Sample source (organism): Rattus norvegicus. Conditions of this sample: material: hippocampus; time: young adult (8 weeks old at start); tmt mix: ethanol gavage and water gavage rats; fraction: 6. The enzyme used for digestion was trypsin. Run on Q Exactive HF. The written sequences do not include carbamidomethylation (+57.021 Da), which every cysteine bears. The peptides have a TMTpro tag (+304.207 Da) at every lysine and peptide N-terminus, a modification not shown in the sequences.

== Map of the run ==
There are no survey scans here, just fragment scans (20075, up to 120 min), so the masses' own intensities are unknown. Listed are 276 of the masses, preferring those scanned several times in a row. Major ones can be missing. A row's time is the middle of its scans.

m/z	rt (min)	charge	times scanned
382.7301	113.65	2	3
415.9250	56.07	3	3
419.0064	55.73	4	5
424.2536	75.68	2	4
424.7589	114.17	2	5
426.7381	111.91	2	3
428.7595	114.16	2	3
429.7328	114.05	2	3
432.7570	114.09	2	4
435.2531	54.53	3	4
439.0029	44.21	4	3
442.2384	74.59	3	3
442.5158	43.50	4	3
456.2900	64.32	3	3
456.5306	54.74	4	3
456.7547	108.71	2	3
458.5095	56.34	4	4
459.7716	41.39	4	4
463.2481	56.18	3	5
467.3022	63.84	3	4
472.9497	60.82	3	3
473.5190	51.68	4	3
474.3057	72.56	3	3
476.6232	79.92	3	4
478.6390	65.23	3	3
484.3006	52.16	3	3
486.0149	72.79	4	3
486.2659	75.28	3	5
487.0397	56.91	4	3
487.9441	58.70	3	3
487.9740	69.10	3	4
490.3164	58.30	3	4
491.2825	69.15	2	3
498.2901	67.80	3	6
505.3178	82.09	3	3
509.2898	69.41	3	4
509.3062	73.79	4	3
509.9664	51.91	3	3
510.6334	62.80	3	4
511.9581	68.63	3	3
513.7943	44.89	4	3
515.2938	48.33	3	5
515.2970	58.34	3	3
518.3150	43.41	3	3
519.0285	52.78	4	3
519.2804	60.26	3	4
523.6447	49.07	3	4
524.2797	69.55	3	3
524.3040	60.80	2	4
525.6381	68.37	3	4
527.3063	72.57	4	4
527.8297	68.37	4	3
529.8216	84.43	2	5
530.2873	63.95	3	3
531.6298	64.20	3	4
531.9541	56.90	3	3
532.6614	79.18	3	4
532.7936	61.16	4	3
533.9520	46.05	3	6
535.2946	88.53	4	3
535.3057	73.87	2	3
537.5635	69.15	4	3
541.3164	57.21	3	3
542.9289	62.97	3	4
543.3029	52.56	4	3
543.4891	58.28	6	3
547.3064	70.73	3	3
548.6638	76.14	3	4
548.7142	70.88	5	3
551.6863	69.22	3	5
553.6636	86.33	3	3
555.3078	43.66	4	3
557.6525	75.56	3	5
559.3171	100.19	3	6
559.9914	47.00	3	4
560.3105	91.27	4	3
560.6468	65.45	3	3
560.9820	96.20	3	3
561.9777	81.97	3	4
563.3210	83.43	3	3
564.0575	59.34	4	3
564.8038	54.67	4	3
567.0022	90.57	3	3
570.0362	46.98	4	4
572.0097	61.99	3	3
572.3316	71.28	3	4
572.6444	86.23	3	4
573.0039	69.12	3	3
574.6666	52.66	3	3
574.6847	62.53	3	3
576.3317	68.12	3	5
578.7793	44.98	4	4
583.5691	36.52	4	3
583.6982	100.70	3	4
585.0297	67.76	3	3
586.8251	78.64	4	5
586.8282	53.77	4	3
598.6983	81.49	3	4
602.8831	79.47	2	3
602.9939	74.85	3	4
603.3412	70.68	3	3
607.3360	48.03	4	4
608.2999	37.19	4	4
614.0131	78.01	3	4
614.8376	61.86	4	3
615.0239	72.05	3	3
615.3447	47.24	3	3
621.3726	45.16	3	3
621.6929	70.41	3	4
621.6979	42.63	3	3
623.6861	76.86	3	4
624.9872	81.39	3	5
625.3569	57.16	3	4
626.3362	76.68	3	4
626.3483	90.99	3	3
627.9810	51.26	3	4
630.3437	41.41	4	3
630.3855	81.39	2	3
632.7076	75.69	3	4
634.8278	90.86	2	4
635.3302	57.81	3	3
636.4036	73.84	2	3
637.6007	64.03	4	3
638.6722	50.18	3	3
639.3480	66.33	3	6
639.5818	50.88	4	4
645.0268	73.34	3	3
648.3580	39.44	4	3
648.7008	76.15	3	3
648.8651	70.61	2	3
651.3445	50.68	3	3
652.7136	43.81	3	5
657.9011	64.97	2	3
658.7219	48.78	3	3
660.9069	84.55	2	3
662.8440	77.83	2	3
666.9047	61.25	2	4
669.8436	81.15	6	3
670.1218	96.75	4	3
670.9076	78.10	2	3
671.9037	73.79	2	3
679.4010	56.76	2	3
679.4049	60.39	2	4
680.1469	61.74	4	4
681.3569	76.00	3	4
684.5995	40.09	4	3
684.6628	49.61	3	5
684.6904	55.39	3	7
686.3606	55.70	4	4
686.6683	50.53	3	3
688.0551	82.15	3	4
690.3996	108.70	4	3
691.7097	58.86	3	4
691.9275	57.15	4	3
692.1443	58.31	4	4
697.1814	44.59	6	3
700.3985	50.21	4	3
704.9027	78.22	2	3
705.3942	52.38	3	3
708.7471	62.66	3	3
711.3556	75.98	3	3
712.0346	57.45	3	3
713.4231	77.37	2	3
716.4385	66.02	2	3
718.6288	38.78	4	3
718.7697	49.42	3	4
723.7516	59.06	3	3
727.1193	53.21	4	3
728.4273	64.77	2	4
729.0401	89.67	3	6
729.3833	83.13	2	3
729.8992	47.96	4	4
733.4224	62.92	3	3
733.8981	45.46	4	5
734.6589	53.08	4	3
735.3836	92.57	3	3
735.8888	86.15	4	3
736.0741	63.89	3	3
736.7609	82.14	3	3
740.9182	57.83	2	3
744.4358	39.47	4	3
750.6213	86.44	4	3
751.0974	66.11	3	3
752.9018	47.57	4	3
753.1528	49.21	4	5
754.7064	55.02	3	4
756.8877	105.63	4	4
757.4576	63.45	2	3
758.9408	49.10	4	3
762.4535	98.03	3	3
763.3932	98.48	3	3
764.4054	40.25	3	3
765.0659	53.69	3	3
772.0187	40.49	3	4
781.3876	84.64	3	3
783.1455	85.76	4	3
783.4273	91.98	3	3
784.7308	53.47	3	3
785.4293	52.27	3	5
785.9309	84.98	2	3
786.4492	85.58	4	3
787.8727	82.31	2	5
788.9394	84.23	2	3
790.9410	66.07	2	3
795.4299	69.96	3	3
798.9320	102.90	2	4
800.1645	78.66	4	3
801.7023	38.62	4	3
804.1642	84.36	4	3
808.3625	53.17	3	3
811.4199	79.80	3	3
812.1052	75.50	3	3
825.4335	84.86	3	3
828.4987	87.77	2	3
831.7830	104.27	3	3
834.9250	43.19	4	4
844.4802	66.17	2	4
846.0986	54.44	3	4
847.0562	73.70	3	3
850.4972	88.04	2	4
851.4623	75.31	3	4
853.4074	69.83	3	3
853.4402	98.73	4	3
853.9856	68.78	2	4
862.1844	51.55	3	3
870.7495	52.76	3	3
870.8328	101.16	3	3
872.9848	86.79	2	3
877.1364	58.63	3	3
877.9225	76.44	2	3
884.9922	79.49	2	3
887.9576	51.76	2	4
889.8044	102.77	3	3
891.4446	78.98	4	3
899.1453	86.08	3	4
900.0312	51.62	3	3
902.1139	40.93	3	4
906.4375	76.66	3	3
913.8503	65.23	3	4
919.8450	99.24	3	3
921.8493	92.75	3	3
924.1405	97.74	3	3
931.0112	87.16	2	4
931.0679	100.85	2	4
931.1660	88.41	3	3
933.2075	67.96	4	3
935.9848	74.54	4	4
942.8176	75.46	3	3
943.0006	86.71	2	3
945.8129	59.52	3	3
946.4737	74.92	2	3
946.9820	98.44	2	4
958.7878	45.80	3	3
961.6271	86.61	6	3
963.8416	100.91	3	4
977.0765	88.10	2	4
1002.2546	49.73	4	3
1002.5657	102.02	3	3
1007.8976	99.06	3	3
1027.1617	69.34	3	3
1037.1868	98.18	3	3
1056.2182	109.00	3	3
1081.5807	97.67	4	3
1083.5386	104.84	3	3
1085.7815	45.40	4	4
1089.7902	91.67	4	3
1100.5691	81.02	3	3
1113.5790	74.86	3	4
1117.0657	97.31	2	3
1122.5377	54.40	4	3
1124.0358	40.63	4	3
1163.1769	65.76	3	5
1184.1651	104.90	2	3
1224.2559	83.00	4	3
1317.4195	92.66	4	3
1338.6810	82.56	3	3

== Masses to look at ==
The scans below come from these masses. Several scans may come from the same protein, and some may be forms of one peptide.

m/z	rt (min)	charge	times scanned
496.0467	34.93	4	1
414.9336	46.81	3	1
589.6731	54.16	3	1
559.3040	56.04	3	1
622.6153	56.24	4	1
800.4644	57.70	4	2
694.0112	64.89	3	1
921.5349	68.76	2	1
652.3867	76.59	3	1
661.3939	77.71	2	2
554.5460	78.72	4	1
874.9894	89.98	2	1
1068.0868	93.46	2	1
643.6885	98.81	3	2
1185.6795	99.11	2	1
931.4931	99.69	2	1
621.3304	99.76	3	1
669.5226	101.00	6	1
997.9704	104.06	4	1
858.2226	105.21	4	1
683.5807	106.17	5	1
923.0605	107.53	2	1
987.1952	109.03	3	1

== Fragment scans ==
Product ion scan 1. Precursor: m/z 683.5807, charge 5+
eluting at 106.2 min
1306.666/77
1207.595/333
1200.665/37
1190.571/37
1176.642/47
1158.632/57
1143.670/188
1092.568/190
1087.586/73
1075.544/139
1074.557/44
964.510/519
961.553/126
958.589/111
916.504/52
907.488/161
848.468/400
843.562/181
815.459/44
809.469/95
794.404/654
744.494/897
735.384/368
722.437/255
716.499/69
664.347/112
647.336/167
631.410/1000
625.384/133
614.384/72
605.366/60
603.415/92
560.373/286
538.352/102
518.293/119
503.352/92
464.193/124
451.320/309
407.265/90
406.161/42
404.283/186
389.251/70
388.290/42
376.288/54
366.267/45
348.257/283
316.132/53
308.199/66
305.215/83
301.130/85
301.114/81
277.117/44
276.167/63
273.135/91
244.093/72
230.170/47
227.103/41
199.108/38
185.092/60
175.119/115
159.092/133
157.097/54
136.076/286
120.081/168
Assignments: y(1) +K 451.32 | y(2) +S 538.35 | y(3) +S 625.38 | y(4) +P 722.44 | y(5) +S 809.47 | b(3) +ETE 664.35 | b(4) +A 735.38 | b(5) +L 848.47 | b(6) +L 961.55 | b(8) +QS 1176.64 | b(8)-18 1158.63 | tag ion 305.22
Peptide candidates:
#1 ETEALLQSIGISPEPPLVPTPMSPSSK 90%
Source protein: a variant or close relative of Cytoplasmic dynein 1 intermediate chain 1 (Dync1i1, Q63100)

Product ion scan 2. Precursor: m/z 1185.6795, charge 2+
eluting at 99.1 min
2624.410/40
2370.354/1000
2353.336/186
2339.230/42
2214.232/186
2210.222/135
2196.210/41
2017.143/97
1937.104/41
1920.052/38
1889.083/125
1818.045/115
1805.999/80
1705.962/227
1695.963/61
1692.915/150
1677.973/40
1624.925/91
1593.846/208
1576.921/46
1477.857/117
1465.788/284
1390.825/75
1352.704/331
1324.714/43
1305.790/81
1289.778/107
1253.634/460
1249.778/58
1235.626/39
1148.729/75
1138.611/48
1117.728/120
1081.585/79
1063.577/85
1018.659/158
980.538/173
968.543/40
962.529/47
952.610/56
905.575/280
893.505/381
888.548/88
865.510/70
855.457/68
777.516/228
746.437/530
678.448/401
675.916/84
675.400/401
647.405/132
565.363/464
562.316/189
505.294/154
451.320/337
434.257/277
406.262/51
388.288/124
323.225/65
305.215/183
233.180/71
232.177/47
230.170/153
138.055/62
Assignments: y(1) +K 451.32 | y(2) +N 565.36 | y(3) +I 678.45 | y(4) +V 777.52 | y(5) +Q 905.58 | y(6) +I 1018.66 | y(7) +V 1117.73 | y(9) +GD 1289.78 | y(10) +T 1390.83 | y(11) +S 1477.86 | y(12) +F 1624.93 | y(13) +A 1695.96 | y(16) +AGL 1937.10 | b(1) +E 434.26 | b(2) +A 505.29 | b(3) +G 562.32 | b(4) +L 675.40 | b(5) +A 746.44 | b(6) +F 893.51 | b(7) +S 980.54 | b(8) +T 1081.59 | b(9) +G 1138.61 | b(10) +D 1253.63 | b(11) +V 1352.70 | b(12) +I 1465.79 | b(13) +Q 1593.85 | b(14) +V 1692.92 | b(15) +I 1806.00 | b(16) +N 1920.05 | y(5)-17 888.55 | b(7)-18 962.53 | b(8)-18 1063.58 | b(10)-18 1235.63 | a(1) 406.26 | a(4) 647.41 | a(6) 865.51 | a(11) 1324.71 | precursor 2370.35 | tag ion 305.22
Peptide candidates:
#1 EAGLAFSTGDVIQVINK 99%
Source protein: 55 kDa erythrocyte membrane protein (Mpp1, Q6F6B2)

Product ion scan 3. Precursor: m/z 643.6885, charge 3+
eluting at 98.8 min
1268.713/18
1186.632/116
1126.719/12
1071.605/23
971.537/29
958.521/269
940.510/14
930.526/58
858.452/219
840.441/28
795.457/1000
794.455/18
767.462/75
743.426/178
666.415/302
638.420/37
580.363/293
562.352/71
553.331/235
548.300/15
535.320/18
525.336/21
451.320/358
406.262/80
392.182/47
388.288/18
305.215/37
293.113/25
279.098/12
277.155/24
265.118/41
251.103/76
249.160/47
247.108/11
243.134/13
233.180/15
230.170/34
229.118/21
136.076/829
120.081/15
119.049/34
Assignments: y(1) +K 451.32 | y(2) +E 580.36 | y(3) +Y 743.43 | y(4) +D 858.45 | y(5) +L 971.54 | b(1) +T 406.26 | b(2) +F 553.33 | b(3) +L 666.42 | b(4) +E 795.46 | b(5) +Y 958.52 | b(6) +L 1071.61 | b(7) +D 1186.63 | y(2)-18 562.35 | y(4)-18 840.44 | b(2)-18 535.32 | b(5)-18 940.51 | a(2) 525.34 | a(3) 638.42 | a(4) 767.46 | a(5) 930.53 | int LD 229.12 | int LE 243.13 | int YL-28 249.16 | int DY-28 251.10 | int EY-28 265.12 | int YL 277.16 | int DY 279.10 | int EY 293.11 | int YLD 392.18 | F immonium 120.08 | Y immonium 136.08 | tag ion 305.22
Peptide candidates:
#1 TFLEYLDYEK 99%
Source protein: Rab3 GTPase-activating protein non-catalytic subunit (Rab3gap2, Q5U1Z0)

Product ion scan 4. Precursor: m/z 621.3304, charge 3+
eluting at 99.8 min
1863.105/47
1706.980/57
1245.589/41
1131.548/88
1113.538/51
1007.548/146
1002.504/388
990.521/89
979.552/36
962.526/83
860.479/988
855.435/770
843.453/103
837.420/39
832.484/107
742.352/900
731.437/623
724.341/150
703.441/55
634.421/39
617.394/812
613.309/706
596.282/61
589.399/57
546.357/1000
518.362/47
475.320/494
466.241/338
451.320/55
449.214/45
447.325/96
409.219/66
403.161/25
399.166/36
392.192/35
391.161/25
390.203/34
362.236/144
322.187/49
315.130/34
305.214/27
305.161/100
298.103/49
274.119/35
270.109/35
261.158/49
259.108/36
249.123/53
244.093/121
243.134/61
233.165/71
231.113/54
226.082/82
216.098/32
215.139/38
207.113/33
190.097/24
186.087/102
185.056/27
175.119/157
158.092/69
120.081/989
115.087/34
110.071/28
Assignments: y(1) +R 175.12 | y(2) +F 322.19 | y(3) +S 409.22 | y(4) +G 466.24 | y(5) +F 613.31 | y(6) +E 742.35 | y(7) +L 855.44 | y(8) +F 1002.50 | y(9) +E 1131.55 | y(10) +N 1245.59 | b(1) +G 362.24 | b(2) +I 475.32 | b(3) +A 546.36 | b(4) +A 617.39 | b(5) +N 731.44 | b(6) +E 860.48 | b(7) +F 1007.55 | y(1)-17 158.09 | y(2)-17 305.16 | y(3)-17 392.19 | y(4)-17 449.21 | y(5)-17 596.28 | y(6)-18 724.34 | y(7)-18 837.42 | y(9)-18 1113.54 | b(6)-17 843.45 | b(7)-17 990.52 | a(2) 447.33 | a(3) 518.36 | a(4) 589.40 | a(5) 703.44 | a(6) 832.48 | a(7) 979.55 | int AN 186.09 | int LE-28 215.14 | int NE-28 216.10 | int NE-18 226.08 | int FL-28 233.17 | int LE 243.13 | int NE 244.09 | int FL 261.16 | int ANE 315.13 | int EFL 390.20 | int NEF 391.16 | F immonium 120.08 | tag ion 305.21
Peptide candidates:
#1 GIAANEFLEFGSFR 99%
Source protein: 55 kDa erythrocyte membrane protein (Mpp1, Q6F6B2)

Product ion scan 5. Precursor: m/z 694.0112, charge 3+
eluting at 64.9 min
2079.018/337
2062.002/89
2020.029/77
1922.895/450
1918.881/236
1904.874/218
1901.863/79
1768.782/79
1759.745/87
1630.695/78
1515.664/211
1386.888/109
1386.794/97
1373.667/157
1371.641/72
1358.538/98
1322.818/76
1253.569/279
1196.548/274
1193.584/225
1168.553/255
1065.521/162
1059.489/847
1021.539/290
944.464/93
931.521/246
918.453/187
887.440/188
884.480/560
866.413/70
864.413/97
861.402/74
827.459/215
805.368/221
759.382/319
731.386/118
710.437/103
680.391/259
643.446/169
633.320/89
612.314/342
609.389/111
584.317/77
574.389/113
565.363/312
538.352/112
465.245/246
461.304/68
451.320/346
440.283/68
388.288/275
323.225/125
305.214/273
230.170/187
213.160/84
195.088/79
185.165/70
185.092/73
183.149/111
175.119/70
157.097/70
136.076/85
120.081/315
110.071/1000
Assignments: y(1) +K 451.32 | y(2) +N 565.36 | y(3) +D 680.39 | y(4) +F 827.46 | y(5) +G 884.48 | y(6) +H 1021.54 | y(8) +GD 1193.58 | b(1) +C 465.25 | b(2) +F 612.31 | b(3) +F 759.38 | b(4) +Q 887.44 | b(5) +G 944.46 | b(6) +D 1059.49 | b(7) +H 1196.55 | b(8) +G 1253.57 | b(10) +FD 1515.66 | a(2) 584.32 | a(3) 731.39 | a(7) 1168.55 | int HG 195.09 | H immonium 110.07 | F immonium 120.08 | tag ion 305.21
Peptide candidates:
#1 CFFQGDHGFDNK 99%
Source protein: Autotaxin (Enpp2, Q64610)

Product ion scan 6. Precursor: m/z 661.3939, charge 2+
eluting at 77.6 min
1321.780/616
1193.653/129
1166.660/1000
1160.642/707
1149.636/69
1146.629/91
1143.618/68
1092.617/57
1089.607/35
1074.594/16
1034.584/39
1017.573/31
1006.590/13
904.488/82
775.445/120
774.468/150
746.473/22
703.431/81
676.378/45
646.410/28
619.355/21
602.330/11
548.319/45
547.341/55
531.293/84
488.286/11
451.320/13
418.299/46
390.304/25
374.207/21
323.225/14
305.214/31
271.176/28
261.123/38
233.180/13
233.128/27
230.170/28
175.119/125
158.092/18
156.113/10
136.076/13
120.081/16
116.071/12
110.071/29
Assignments: y(1) +R 175.12 | y(4) +PYL 548.32 | y(5) +A 619.36 | y(6) +G 676.38 | y(7) +V 775.45 | y(8) +E 904.49 | b(1) +L 418.30 | b(2) +E 547.34 | b(3) +V 646.41 | b(4) +G 703.43 | b(5) +A 774.47 | b(7) +PY 1034.58 | y(1)-17 158.09 | y(2)-17 271.18 | y(4)-17 531.29 | y(5)-17 602.33 | a(1) 390.30 | a(5) 746.47 | a(7) 1006.59 | precursor 1321.78 | int PYL 374.21 | Y immonium 136.08 | tag ion 305.21
Peptide candidates:
#1 LEVGAPYLR 99%
Source protein: Protocadherin 1 (Pcdh1, A0A8I5XVV3)

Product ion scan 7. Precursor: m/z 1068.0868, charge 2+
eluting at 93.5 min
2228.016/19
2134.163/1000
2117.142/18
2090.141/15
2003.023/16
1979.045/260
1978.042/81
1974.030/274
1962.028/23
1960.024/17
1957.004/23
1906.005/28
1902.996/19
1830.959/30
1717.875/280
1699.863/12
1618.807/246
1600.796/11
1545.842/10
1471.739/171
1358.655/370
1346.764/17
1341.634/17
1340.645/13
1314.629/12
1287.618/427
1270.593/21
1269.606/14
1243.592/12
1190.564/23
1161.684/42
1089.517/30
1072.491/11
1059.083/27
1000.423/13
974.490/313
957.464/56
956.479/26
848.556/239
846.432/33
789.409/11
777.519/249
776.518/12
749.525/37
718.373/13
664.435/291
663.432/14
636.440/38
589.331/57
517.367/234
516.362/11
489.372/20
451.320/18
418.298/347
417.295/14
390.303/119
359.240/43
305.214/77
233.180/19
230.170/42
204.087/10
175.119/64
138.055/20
Assignments: y(1) +R 175.12 | y(3) +AL 359.24 | y(5) +TE 589.33 | y(6) +E 718.37 | y(7) +A 789.41 | y(8) +G 846.43 | y(9) +Q 974.49 | y(10) +D 1089.52 | y(11) +T 1190.56 | y(12) +P 1287.62 | y(13) +A 1358.66 | y(14) +I 1471.74 | y(15) +F 1618.81 | y(16) +V 1717.88 | b(1) +I 418.30 | b(2) +V 517.37 | b(3) +F 664.44 | b(4) +I 777.52 | b(5) +A 848.56 | b(8) +PTD 1161.68 | b(10) +QG 1346.76 | y(9)-18 956.48 | y(9)-17 957.46 | y(10)-17 1072.49 | y(12)-18 1269.61 | y(12)-17 1270.59 | y(13)-18 1340.65 | y(13)-17 1341.63 | y(15)-18 1600.80 | y(16)-18 1699.86 | b(15)-17 1830.96 | a(1) 390.30 | a(2) 489.37 | a(3) 636.44 | a(4) 749.53 | precursor-18^2 1059.08 | tag ion 305.21
Peptide candidates:
#1 IVFIAPTDQGAETEALR 99%
Source protein: 55 kDa erythrocyte membrane protein (Mpp1, Q6F6B2)

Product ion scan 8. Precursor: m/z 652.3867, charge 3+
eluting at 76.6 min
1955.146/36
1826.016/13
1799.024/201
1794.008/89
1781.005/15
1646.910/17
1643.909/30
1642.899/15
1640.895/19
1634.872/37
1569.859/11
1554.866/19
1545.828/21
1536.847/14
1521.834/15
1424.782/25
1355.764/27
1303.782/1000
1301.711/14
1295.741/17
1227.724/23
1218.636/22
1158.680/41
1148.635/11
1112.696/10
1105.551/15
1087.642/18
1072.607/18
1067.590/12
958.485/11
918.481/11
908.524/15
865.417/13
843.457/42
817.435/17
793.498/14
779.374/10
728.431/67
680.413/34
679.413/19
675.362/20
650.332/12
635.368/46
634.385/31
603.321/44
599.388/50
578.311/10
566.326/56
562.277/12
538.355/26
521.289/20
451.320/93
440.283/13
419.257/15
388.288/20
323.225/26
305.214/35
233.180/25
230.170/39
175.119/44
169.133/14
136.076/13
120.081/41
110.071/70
Assignments: y(1) +R 175.12 | y(5) 599.39 | y(6) +E 728.43 | y(7) +D 843.46 | y(8) +D 958.49 | y(9) +F 1105.55 | y(10) +L 1218.64 | b(4) 1112.70 | b(5) +D 1227.72 | b(8) +EPT 1554.87 | b(8)-18 1536.85 | precursor 1955.15 | F immonium 120.08 | tag ion 305.21
Peptide candidates:
#1 KLFDDEPTIIR 90%
Source protein: UMP-CMP kinase 2, mitochondrial (Cmpk2, D3ZC63)

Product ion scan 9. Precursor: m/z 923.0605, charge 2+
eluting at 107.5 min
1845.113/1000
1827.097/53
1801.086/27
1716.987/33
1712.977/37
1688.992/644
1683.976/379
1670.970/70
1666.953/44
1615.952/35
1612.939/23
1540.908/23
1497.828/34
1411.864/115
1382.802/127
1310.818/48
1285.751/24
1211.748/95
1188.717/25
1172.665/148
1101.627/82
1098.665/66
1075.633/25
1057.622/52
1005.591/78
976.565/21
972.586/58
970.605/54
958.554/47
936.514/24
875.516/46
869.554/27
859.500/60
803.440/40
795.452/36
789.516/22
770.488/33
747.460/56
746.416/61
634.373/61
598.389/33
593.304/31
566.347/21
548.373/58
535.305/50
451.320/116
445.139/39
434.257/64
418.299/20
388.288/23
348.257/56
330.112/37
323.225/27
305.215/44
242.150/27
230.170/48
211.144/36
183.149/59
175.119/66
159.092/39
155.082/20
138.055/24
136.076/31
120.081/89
Assignments: y(1) +R 175.12 | y(6) 770.49 | y(7) +V 869.55 | y(8) +T 970.61 | y(9) +Q 1098.67 | y(10) +L 1211.75 | y(11) +V 1310.82 | y(12) +T 1411.86 | b(1) +E 434.26 | b(2) +T 535.31 | b(3) +V 634.37 | b(4) +L 747.46 | b(5) +Q 875.52 | b(6) +T 976.57 | b(7) +V 1075.63 | b(8) +L 1188.72 | b(6)-18 958.55 | b(7)-18 1057.62 | precursor 1845.11 | tag ion 305.22
Peptide candidates:
#1 ETVLQTVLQLIQR 99%
Source protein: UMP-CMP kinase 2, mitochondrial (Cmpk2, D3ZC63)

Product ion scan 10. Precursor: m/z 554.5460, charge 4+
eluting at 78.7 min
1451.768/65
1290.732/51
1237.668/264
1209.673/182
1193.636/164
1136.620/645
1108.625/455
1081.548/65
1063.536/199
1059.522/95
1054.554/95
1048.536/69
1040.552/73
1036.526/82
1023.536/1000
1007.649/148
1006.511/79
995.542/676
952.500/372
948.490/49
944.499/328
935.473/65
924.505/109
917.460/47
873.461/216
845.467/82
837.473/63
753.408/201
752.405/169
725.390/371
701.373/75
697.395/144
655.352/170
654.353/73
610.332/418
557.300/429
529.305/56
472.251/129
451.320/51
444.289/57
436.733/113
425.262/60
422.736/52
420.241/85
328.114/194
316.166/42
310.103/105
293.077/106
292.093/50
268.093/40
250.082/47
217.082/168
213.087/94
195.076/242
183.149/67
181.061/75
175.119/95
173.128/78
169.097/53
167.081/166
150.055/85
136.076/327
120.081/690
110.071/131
Assignments: y(1) +R 175.12 | y(3) +LH 425.26 | y(5) +TE 655.35 | y(6) +P 752.41 | b(1) +D 420.24 | b(2) +H 557.30 | b(3) +P 654.35 | b(4) +A 725.39 | b(5)^2 +F 436.73 | b(6)^2 +A 472.25 | b(7) +P 1040.55 | b(14)^2 952.50 | a(2) 529.31 | a(4) 697.40 | int PAF 316.17 | H immonium 110.07 | F immonium 120.08 | Y immonium 136.08
Peptide candidates:
#1 DHPAFAPLYFPTELHR 99%
Source protein: Heme oxygenase 2 (Hmox2, P23711)

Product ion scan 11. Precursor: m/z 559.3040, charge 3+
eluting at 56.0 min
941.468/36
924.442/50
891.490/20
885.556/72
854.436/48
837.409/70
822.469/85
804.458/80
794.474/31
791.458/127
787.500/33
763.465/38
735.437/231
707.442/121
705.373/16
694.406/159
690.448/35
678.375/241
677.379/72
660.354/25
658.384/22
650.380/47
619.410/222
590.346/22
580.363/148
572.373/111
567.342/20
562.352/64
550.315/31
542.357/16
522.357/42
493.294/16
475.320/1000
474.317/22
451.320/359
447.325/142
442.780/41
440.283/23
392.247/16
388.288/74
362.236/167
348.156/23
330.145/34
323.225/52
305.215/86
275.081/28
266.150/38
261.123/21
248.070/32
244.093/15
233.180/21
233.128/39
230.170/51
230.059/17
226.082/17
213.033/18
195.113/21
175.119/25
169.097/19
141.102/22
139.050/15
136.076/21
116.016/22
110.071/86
Assignments: y(1) +K 451.32 | y(2) +E 580.36 | y(3) +N 694.41 | y(4) +C 854.44 | y(5) +S 941.47 | b(1) +G 362.24 | b(2) +L 475.32 | b(3) +P 572.37 | b(4) +Y 735.44 | b(5) +S 822.47 | y(2)-18 562.35 | y(3)-17 677.38 | y(4)-17 837.41 | y(5)-17 924.44 | b(5)-18 804.46 | a(2) 447.33 | a(4) 707.44 | a(5) 794.47 | int NE-18 226.08 | int SC-18 230.06 | int PY-28 233.13 | int NE 244.09 | int SC 248.07 | int PY 261.12 | int CN 275.08 | int PYS-18 330.15 | int PYS 348.16 | Y immonium 136.08 | tag ion 305.22
Peptide candidates:
#1 GLPYSCNEK 99%
Source protein: G-rich sequence factor 1 (Grsf1, A0A8I6G4I5)

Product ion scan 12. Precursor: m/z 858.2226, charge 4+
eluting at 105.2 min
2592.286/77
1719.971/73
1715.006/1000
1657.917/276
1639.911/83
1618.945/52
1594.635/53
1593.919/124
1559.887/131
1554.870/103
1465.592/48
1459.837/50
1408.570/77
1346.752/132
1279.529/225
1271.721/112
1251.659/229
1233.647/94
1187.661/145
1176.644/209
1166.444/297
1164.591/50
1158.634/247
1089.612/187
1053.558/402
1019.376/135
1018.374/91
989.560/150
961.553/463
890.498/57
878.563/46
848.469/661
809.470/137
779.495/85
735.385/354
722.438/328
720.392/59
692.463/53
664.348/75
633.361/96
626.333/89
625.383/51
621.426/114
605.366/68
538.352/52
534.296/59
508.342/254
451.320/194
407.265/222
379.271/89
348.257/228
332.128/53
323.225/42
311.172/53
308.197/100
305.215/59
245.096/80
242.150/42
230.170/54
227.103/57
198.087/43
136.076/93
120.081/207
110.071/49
Relative to scan 1, this peptide measures about 15.99 Da heavier. The peaks in common include that scan's b(5), b(6), b(8), y(1), y(2), y(3), y(4) and y(5).
Assignments: y(1) +K 451.32 | y(2) +S 538.35 | y(3) +S 625.38 | y(4) +P 722.44 | y(5) +S 809.47 | y(7) +PM(ox) 1053.56 | y(9) +PT 1251.66 | y(9)^2 626.33 | y(13) 1657.92 | b(3) +ETE 664.35 | b(4) +A 735.39 | b(5) +L 848.47 | b(6) +L 961.55 | b(7) +Q 1089.61 | b(8) +S 1176.64 | b(10) +IG 1346.75 | b(11) +I 1459.84 | y(7)-64 989.56 | y(9)-64 1187.66 | y(9)-18 1233.65 | y(13)-64 1593.92 | y(13)-18 1639.91 | b(8)-18 1158.63 | b(9)-18 1271.72 | int PE 227.10 | int LQ 242.15 | int PM(ox) 245.10 | int PPL 308.20 | int PM(ox)S 332.13 | int PPLV 407.27 | int PEPPL 534.30 | int PPLVPT 605.37 | int PEPPLV 633.36 | tag ion 305.22
Peptide candidates:
#1 ETEALLQSIGISPEPPLVPTPM(ox)SPSSK 99%
Source protein: a variant or close relative of Cytoplasmic dynein 1 intermediate chain 1 (Dync1i1, Q63100)

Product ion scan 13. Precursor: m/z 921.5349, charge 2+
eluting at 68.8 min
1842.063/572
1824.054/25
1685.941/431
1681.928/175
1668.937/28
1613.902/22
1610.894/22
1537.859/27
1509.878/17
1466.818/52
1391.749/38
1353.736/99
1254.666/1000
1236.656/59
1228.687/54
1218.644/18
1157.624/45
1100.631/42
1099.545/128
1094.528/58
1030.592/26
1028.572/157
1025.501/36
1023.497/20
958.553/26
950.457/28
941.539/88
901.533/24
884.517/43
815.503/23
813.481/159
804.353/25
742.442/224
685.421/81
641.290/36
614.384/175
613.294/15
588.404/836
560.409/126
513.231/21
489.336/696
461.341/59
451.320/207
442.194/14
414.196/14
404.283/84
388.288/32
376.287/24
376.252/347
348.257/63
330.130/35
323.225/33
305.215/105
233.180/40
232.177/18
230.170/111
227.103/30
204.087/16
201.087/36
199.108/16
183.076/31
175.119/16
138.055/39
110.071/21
Assignments: y(1) +K 451.32 | y(2) +Y 614.38 | y(3) +A 685.42 | y(4) +G 742.44 | y(5) +A 813.48 | y(6) +A 884.52 | y(7) +G 941.54 | y(8) +S 1028.57 | y(10) +PE 1254.67 | y(11) +V 1353.74 | y(12) +L 1466.82 | b(1) +A 376.25 | b(2) +L 489.34 | b(3) +V 588.40 | b(6) +PES 901.53 | b(7) +G 958.55 | b(9) +AA 1100.63 | b(11) +GA 1228.69 | b(12) +Y 1391.75 | y(10)-18 1236.66 | a(1) 348.26 | a(2) 461.34 | a(3) 560.41 | precursor 1842.06 | int PE-28 199.11 | int PE 227.10 | int PESGA 442.19 | int PESGAA 513.23 | tag ion 305.22
Peptide candidates:
#1 ALVPESGAAGAYK 99%
Source protein: DNA repair protein XRCC4 (Xrcc4, A0A8I5Y5Z6)

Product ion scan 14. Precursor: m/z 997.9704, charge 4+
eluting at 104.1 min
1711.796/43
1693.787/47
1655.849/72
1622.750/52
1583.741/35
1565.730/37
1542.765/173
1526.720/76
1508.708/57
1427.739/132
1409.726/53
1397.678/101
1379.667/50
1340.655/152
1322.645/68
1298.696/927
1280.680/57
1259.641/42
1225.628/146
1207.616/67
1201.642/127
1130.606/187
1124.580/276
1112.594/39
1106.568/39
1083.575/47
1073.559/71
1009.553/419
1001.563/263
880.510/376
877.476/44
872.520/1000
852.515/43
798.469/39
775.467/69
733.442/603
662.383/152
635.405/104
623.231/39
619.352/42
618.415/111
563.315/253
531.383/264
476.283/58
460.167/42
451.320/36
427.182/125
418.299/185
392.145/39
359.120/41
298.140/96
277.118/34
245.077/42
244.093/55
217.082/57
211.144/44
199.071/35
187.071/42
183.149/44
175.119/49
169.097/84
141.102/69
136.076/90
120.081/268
Assignments: y(1) +R 175.12 | y(4) +SIT 476.28 | y(5) +S 563.32 | y(6) +V 662.38 | y(7) +L 775.47 | y(8) +P 872.52 | y(9) +E 1001.56 | y(10) +E 1130.61 | y(11) +A 1201.64 | y(12) +P 1298.70 | y(13) +E 1427.74 | y(14) +D 1542.77 | y(15) +L 1655.85 | b(1) +L 418.30 | b(2) +I 531.38 | b(3) +S 618.42 | b(4) +D 733.44 | b(5) +F 880.51 | b(6) +E 1009.55 | b(7) +D 1124.58 | b(8) +T 1225.63 | b(9) +D 1340.66 | b(10) +G 1397.68 | b(11) +E 1526.72 | b(12) +G 1583.74 | b(14) +GA 1711.80 | y(10)-18 1112.59 | y(12)-18 1280.68 | y(13)-18 1409.73 | b(7)-18 1106.57 | b(8)-18 1207.62 | b(9)-18 1322.65 | b(10)-18 1379.67 | b(11)-18 1508.71 | b(12)-18 1565.73 | b(13)-18 1622.75 | b(14)-18 1693.79 | a(5) 852.52 | int PA-28 141.10 | int PA 169.10 | int PL-28 183.15 | int GE 187.07 | int DT-18 199.07 | int PL 211.14 | int DT 217.08 | int NE 244.09 | int ED 245.08 | int FE 277.12 | int EPA 298.14 | int DNE 359.12 | int DFE 392.15 | int EPAE 427.18 | int TDNE 460.17 | F immonium 120.08 | Y immonium 136.08
Peptide candidates:
#1 LISDFEDTDGEGGAYTDNELDEPAEEPLVSSITR 99%
Source protein: Tight junction protein 2 (Tjp2, A0ABK0LFN1)

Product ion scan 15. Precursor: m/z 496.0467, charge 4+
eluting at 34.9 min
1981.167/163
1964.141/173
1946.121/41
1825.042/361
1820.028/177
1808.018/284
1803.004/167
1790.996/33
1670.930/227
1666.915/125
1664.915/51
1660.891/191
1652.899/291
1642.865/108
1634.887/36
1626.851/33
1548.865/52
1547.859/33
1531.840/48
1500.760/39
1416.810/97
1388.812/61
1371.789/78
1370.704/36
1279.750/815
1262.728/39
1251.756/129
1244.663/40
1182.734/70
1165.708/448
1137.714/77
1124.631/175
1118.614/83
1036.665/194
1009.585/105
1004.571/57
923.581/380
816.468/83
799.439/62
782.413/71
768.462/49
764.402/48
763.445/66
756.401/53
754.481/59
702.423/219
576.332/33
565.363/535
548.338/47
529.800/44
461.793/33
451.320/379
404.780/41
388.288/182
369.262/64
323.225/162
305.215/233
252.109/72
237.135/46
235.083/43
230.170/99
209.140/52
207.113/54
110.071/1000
Assignments: y(1) +K 451.32 | y(2) +N 565.36 | y(3) +H 702.42 | y(4) +N 816.47 | y(6)^2 +LE 529.80 | y(8) +AD 1244.66 | b(1)^2 +K 369.26 | b(2)^2 +A 404.78 | b(3) +D 923.58 | b(4) +L 1036.67 | b(5) +E 1165.71 | b(6) +N 1279.75 | b(7) +H 1416.81 | y(2)-17 548.34 | y(4)-17 799.44 | b(6)-17 1262.73 | a(5) 1137.71 | a(6) 1251.76 | a(7) 1388.81 | precursor 1981.17 | int NH 252.11 | H immonium 110.07 | tag ion 305.22
Peptide candidates:
#1 KADLENHNK 99%
Source protein: E3 ubiquitin-protein ligase HERC2 (Herc2, A0A0G2JUC9)

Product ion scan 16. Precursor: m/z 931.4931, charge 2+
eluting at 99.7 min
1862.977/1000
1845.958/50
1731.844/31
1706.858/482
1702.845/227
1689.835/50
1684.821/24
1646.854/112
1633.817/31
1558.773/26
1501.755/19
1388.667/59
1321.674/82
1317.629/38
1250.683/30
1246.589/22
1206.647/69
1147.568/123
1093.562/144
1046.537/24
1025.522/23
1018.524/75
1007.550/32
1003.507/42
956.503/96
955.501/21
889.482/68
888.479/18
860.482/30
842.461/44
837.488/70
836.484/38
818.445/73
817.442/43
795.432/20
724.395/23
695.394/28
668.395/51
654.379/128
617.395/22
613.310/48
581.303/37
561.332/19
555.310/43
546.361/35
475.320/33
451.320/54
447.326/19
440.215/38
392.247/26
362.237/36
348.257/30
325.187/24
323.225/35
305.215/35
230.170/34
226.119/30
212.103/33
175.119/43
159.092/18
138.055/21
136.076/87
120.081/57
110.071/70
Same neutral mass as scan 4, in a different charge state and at about the same time. Shared peaks include scan 4's b(1), b(2), b(3), b(4), b(6), b(7), y(1) and y(5).
Assignments: y(1) +R 175.12 | y(5) 613.31 | b(1) +G 362.24 | b(2) +I 475.32 | b(3) +A 546.36 | b(4) +A 617.40 | b(6) +NE 860.48 | b(7) +F 1007.55 | a(2) 447.33 | F immonium 120.08 | tag ion 305.22
Peptide candidates:
#1 GIAANEFLEFGSFR 90%
Source protein: 55 kDa erythrocyte membrane protein (Mpp1, Q6F6B2)
Likely also present: SYVYAEEPNIDIHNFLGTFTR, 3+, precursor 930.81. Ions: b(2) 555.31 | y(5) 581.30 | b(3) 654.38 | b(4) 817.44 | b(5) 888.48 | y(8) 955.50

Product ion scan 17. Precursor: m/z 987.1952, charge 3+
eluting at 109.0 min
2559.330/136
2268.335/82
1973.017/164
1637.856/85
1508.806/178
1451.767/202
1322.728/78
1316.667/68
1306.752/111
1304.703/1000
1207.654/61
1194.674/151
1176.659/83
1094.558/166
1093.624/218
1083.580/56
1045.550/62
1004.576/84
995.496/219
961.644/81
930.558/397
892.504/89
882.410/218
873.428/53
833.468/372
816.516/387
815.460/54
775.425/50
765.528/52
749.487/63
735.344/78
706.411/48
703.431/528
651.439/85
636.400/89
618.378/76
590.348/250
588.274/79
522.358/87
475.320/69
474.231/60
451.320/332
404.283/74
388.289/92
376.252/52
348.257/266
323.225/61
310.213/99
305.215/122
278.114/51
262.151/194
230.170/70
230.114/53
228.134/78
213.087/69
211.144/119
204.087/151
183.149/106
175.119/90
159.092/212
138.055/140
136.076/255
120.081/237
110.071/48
Assignments: y(1) +R 175.12 | y(2) +S 262.15 | y(4) +PD 474.23 | y(5) +N 588.27 | y(6) +F 735.34 | y(7) +F 882.41 | y(8) +I 995.50 | y(9) +V 1094.56 | y(10) +I 1207.65 | y(11) +P 1304.70 | y(12) +F 1451.77 | y(13) +W 1637.86 | b(1) +A 376.25 | b(2) +V 475.32 | b(3) +D 590.35 | b(4) +L 703.43 | b(5) +L 816.52 | b(6) +N 930.56 | b(7) +Y 1093.62 | b(8) +T 1194.67 | b(9) +Q 1322.73 | b(10) +W 1508.81 | b(8)-18 1176.66 | a(1) 348.26 | int PI-28 183.15 | int PI 211.14 | int PD 213.09 | int LN 228.13 | int TQ 230.11 | int NY 278.11 | int PIV 310.21 | F immonium 120.08 | Y immonium 136.08 | W immonium 159.09 | tag ion 305.22
Peptide candidates:
#1 AVDLLNYTQWFPIVIFFNPDSR 99%
Source protein: Tight junction protein 2 (Tjp2, A0ABK0LFN1)

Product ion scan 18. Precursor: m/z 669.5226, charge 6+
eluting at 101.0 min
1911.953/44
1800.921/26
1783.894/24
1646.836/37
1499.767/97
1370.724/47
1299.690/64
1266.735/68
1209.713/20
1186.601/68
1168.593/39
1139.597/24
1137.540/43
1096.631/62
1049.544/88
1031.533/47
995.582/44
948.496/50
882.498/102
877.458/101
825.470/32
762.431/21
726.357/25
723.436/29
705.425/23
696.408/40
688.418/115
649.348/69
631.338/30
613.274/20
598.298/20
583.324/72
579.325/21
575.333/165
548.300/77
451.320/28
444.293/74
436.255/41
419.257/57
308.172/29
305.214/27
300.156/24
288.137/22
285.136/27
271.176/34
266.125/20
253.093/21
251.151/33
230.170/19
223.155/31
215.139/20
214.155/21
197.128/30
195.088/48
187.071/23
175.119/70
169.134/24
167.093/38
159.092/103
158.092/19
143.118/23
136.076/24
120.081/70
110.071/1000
Assignments: y(1) +R 175.12 | y(4) +GVL 444.29 | y(5) +M 575.33 | y(6) +L 688.42 | y(7) +H 825.47 | y(8) +G 882.50 | y(9) +L 995.58 | y(10) +T 1096.63 | y(11) +L 1209.71 | y(12) +G 1266.74 | b(1) +N 419.26 | b(2) +E 548.30 | b(3) +T 649.35 | b(4) +L 762.43 | b(5) +D 877.46 | b(6) +A 948.50 | b(7) +T 1049.54 | b(8) +H 1186.60 | b(9) +L 1299.69 | b(10) +A 1370.72 | b(11) +E 1499.77 | b(12) +F 1646.84 | b(13) +H 1783.89 | b(14) +Q 1911.95 | y(1)-17 158.09 | y(2)-17 271.18 | b(3)-18 631.34 | b(7)-18 1031.53 | b(8)-18 1168.59 | int HG-28 167.09 | int DA 187.07 | int HG 195.09 | int TL-18 197.13 | int TL 215.14 | int HL-28 223.16 | int HL 251.15 | int DH 253.09 | int HQ 266.13 | int FH 285.14 | int MGV 288.14 | int LDA 300.16 | int HGL 308.17 | H immonium 110.07 | F immonium 120.08 | tag ion 305.21
Peptide candidates:
#1 NETLDATHLAEFHQIEGVIADHGLTLGHLMGVLR 99%
Source protein: Phenylalanine--tRNA ligase alpha subunit (Farsa, Q505J8)

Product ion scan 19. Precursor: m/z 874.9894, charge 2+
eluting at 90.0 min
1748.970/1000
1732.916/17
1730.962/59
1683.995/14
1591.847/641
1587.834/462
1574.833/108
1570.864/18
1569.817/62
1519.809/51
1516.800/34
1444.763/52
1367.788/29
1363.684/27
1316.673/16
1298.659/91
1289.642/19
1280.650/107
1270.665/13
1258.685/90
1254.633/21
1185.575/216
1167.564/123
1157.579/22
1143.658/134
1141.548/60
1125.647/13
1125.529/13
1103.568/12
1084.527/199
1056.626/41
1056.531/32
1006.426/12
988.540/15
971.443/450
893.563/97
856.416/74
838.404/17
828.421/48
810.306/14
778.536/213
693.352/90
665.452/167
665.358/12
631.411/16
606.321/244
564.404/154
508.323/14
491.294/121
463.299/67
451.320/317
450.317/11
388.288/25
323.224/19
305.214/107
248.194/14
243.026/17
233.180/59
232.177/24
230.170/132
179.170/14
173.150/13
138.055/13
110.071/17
Assignments: y(1) +K 451.32 | y(2) +I 564.40 | y(3) +T 665.45 | y(4) +L 778.54 | y(5) +D 893.56 | y(6) +Y 1056.63 | y(7) +S 1143.66 | y(8) +D 1258.69 | b(1) +W 491.29 | b(2) +D 606.32 | b(3) +S 693.35 | b(4) +Y 856.42 | b(5) +D 971.44 | b(6) +L 1084.53 | b(7) +T 1185.58 | b(8) +I 1298.66 | y(7)-18 1125.65 | b(4)-18 838.40 | b(7)-18 1167.56 | b(8)-18 1280.65 | a(1) 463.30 | a(3) 665.36 | a(4) 828.42 | a(6) 1056.53 | a(7) 1157.58 | a(8) 1270.67 | precursor 1748.97 | tag ion 305.21
Peptide candidates:
#1 WDSYDLTIK 99%
Source protein: Protocadherin 1 (Pcdh1, A0A8I5XVV3)

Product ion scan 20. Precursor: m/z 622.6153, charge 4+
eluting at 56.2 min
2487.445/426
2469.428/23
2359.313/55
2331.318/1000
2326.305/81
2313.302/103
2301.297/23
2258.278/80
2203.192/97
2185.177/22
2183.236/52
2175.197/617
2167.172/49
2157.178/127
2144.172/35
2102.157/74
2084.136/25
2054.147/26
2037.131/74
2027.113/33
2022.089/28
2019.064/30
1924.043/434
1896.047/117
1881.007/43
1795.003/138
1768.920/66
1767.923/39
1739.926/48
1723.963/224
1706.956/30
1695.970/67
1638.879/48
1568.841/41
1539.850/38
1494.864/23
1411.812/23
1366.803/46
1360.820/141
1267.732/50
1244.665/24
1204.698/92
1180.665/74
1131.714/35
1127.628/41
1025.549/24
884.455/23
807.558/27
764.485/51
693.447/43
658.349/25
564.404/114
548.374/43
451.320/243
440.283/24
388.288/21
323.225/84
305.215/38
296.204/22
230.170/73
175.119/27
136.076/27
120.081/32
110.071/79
Assignments: y(1) +K 451.32 | y(2) +I 564.40 | y(3) +E 693.45 | y(4) +A 764.49 | y(7) +SFE 1127.63 | b(7) 1360.82 | b(10) +SFE 1723.96 | b(11) +A 1795.00 | b(12) +E 1924.04 | b(13) +I 2037.13 | b(5)-17 1131.71 | a(10) 1695.97 | a(12) 1896.05 | precursor 2487.45 | F immonium 120.08 | tag ion 305.22
Peptide candidates:
#1 AKSPRPDSFEAEIK 90%
Source protein: Rab3 GTPase-activating protein non-catalytic subunit (Rab3gap2, Q5U1Z0)

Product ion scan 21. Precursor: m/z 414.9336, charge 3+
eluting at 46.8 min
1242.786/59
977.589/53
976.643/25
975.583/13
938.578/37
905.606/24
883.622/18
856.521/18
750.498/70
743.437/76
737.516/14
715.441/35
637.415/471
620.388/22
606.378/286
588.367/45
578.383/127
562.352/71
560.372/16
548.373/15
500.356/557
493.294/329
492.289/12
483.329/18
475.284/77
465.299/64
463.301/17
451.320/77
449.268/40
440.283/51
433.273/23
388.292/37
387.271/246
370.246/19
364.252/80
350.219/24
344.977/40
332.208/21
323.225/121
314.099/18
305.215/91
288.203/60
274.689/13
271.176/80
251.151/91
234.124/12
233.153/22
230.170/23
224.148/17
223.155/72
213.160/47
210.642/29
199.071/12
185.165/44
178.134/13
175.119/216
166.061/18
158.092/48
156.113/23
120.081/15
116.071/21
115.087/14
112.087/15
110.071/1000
Assignments: y(1) +R 175.12 | y(2) +L 288.20 | y(3) +V 387.27 | y(4) +L 500.36 | y(5) +H 637.42 | y(6) +L 750.50 | b(2) +ST 493.29 | b(3) +L 606.38 | b(4) +H 743.44 | b(5) +L 856.52 | y(1)-17 158.09 | y(2)-17 271.18 | y(3)-17 370.25 | y(4)-17 483.33 | y(5)-17 620.39 | b(2)-18 475.28 | b(3)-18 588.37 | a(1) 364.25 | a(2) 465.30 | a(3) 578.38 | a(4) 715.44 | precursor 1242.79 | int LV-28 185.17 | int LV 213.16 | int LH-28 223.16 | int LH 251.15 | int HLV 350.22 | int LHLV 463.30 | H immonium 110.07 | R-17 immonium 112.09 | tag ion 305.22
Peptide candidates:
#1 STLHLVLR 99%
Source protein: Ubiquitin-ribosomal protein eL40 fusion protein (Uba52, P62986) (or a close relative)

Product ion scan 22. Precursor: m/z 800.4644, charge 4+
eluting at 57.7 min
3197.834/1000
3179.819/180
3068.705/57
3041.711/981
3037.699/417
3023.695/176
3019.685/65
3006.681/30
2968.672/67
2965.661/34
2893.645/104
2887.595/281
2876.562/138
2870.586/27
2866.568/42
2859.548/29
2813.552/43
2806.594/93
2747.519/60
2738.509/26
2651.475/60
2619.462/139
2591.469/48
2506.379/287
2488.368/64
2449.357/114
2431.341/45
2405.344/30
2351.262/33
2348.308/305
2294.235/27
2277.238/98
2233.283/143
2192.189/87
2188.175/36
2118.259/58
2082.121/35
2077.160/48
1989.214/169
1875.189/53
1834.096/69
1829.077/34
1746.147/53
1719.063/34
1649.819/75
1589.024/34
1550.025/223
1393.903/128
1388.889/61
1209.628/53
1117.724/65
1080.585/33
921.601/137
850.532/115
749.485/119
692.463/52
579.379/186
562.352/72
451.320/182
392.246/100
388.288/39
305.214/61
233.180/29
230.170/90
Assignments: y(1) +K 451.32 | y(2) +Q 579.38 | y(3) +L 692.46 | y(4) +G 749.49 | y(5) +T 850.53 | y(7) +DD 1080.59 | y(8) +E 1209.63 | y(12) 1649.82 | y(13) +K 2082.12 | b(1) +S 392.25 | b(3) +PK 921.60 | b(5) +PV 1117.72 | b(6) +K 1550.03 | b(8) +PV 1746.15 | b(9) +E 1875.19 | y(2)-17 562.35 | tag ion 305.21
Peptide candidates:
#1 SPKPVKPVEDEDDTGLQK 99%
Source protein: Protocadherin 1 (Pcdh1, A0A8I5XVV3)

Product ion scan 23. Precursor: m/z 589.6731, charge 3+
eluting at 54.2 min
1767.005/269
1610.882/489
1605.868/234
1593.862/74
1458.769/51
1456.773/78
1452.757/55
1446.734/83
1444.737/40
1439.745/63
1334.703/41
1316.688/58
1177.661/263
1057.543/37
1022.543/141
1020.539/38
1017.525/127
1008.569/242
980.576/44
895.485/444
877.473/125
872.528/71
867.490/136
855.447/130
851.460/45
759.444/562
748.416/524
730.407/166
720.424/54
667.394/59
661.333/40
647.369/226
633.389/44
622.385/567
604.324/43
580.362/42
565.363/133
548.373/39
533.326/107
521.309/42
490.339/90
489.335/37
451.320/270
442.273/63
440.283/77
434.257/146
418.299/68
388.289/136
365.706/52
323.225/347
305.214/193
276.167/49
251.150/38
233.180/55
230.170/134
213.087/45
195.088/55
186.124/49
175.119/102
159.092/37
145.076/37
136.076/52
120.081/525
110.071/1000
Assignments: y(1) +K 451.32 | y(2) +N 565.36 | y(3) +G 622.39 | y(4) +H 759.44 | y(5) +I 872.53 | b(1) +E 434.26 | b(2) +V 533.33 | b(3) +N 647.37 | b(4) +T 748.42 | b(5) +F 895.49 | b(6) +I 1008.57 | b(9) +HGN 1316.69 | b(4)-18 730.41 | b(5)-18 877.47 | a(4) 720.42 | a(5) 867.49 | a(6) 980.58 | precursor 1767.01 | int HG 195.09 | int IH 251.15 | H immonium 110.07 | F immonium 120.08 | tag ion 305.21
Peptide candidates:
#1 EVNTFIHGNK 99%
Source protein: Angiogenin ribonuclease 2 (Ang2, Q5GAM5)

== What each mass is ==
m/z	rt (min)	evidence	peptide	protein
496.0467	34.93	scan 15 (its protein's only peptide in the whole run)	KADLENHNK	Herc2 (rests on one peptide)
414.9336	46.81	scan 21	STLHLVLR	Uba52 (or a close relative)
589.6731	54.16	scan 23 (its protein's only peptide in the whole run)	EVNTFIHGNK	Ang2 (rests on one peptide)
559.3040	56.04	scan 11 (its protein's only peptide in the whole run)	GLPYSCNEK	Grsf1 (rests on one peptide)
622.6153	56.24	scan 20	AKSPRPDSFEAEIK	Rab3gap2
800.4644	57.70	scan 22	SPKPVKPVEDEDDTGLQK	Pcdh1
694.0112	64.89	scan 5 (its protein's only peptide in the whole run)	CFFQGDHGFDNK	Enpp2 (rests on one peptide)
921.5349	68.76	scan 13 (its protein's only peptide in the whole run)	ALVPESGAAGAYK	Xrcc4 (rests on one peptide)
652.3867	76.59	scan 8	KLFDDEPTIIR	Cmpk2
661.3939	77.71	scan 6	LEVGAPYLR	Pcdh1
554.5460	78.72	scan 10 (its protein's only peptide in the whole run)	DHPAFAPLYFPTELHR	Hmox2 (rests on one peptide)
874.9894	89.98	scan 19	WDSYDLTIK	Pcdh1
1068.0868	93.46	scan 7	IVFIAPTDQGAETEALR	Mpp1
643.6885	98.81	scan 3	TFLEYLDYEK	Rab3gap2
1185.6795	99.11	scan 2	EAGLAFSTGDVIQVINK	Mpp1
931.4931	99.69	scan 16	GIAANEFLEFGSFR	Mpp1
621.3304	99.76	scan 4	GIAANEFLEFGSFR	Mpp1
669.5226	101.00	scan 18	NETLDATHLAEFHQIEGVIADHGLTLGHLMGVLR	Farsa
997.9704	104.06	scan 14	LISDFEDTDGEGGAYTDNELDEPAEEPLVSSITR	Tjp2
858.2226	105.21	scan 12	ETEALLQSIGISPEPPLVPTPM(ox)SPSSK	a variant or close relative of Dync1i1
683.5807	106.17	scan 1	ETEALLQSIGISPEPPLVPTPMSPSSK	a variant or close relative of Dync1i1
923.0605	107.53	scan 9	ETVLQTVLQLIQR	Cmpk2
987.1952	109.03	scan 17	AVDLLNYTQWFPIVIFFNPDSR	Tjp2

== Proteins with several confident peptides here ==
- Scans 2, 4, 7 and 16: 3 peptides of 55 kDa erythrocyte membrane protein (Mpp1, Q6F6B2). These scans cover residues 182-198, 343-356 and 398-414 of its 467 residues.
- Scans 3 and 20: 2 peptides of Rab3 GTPase-activating protein non-catalytic subunit (Rab3gap2, Q5U1Z0). These scans cover residues 564-577 and 710-719 of its 1386 residues.
- Scans 6, 19 and 22: 3 peptides of Protocadherin 1 (Pcdh1, A0A8I5XVV3). These scans cover residues 85-93, 236-244 and 911-928 of its 1231 residues.
- Scans 8 and 9: 2 peptides of UMP-CMP kinase 2, mitochondrial (Cmpk2, D3ZC63). These scans cover residues 293-303 and 432-444 of its 447 residues.
- Scans 14 and 17: 2 peptides of Tight junction protein 2 (Tjp2, A0ABK0LFN1). These scans cover residues 845-866 and 966-999 of its 1234 residues.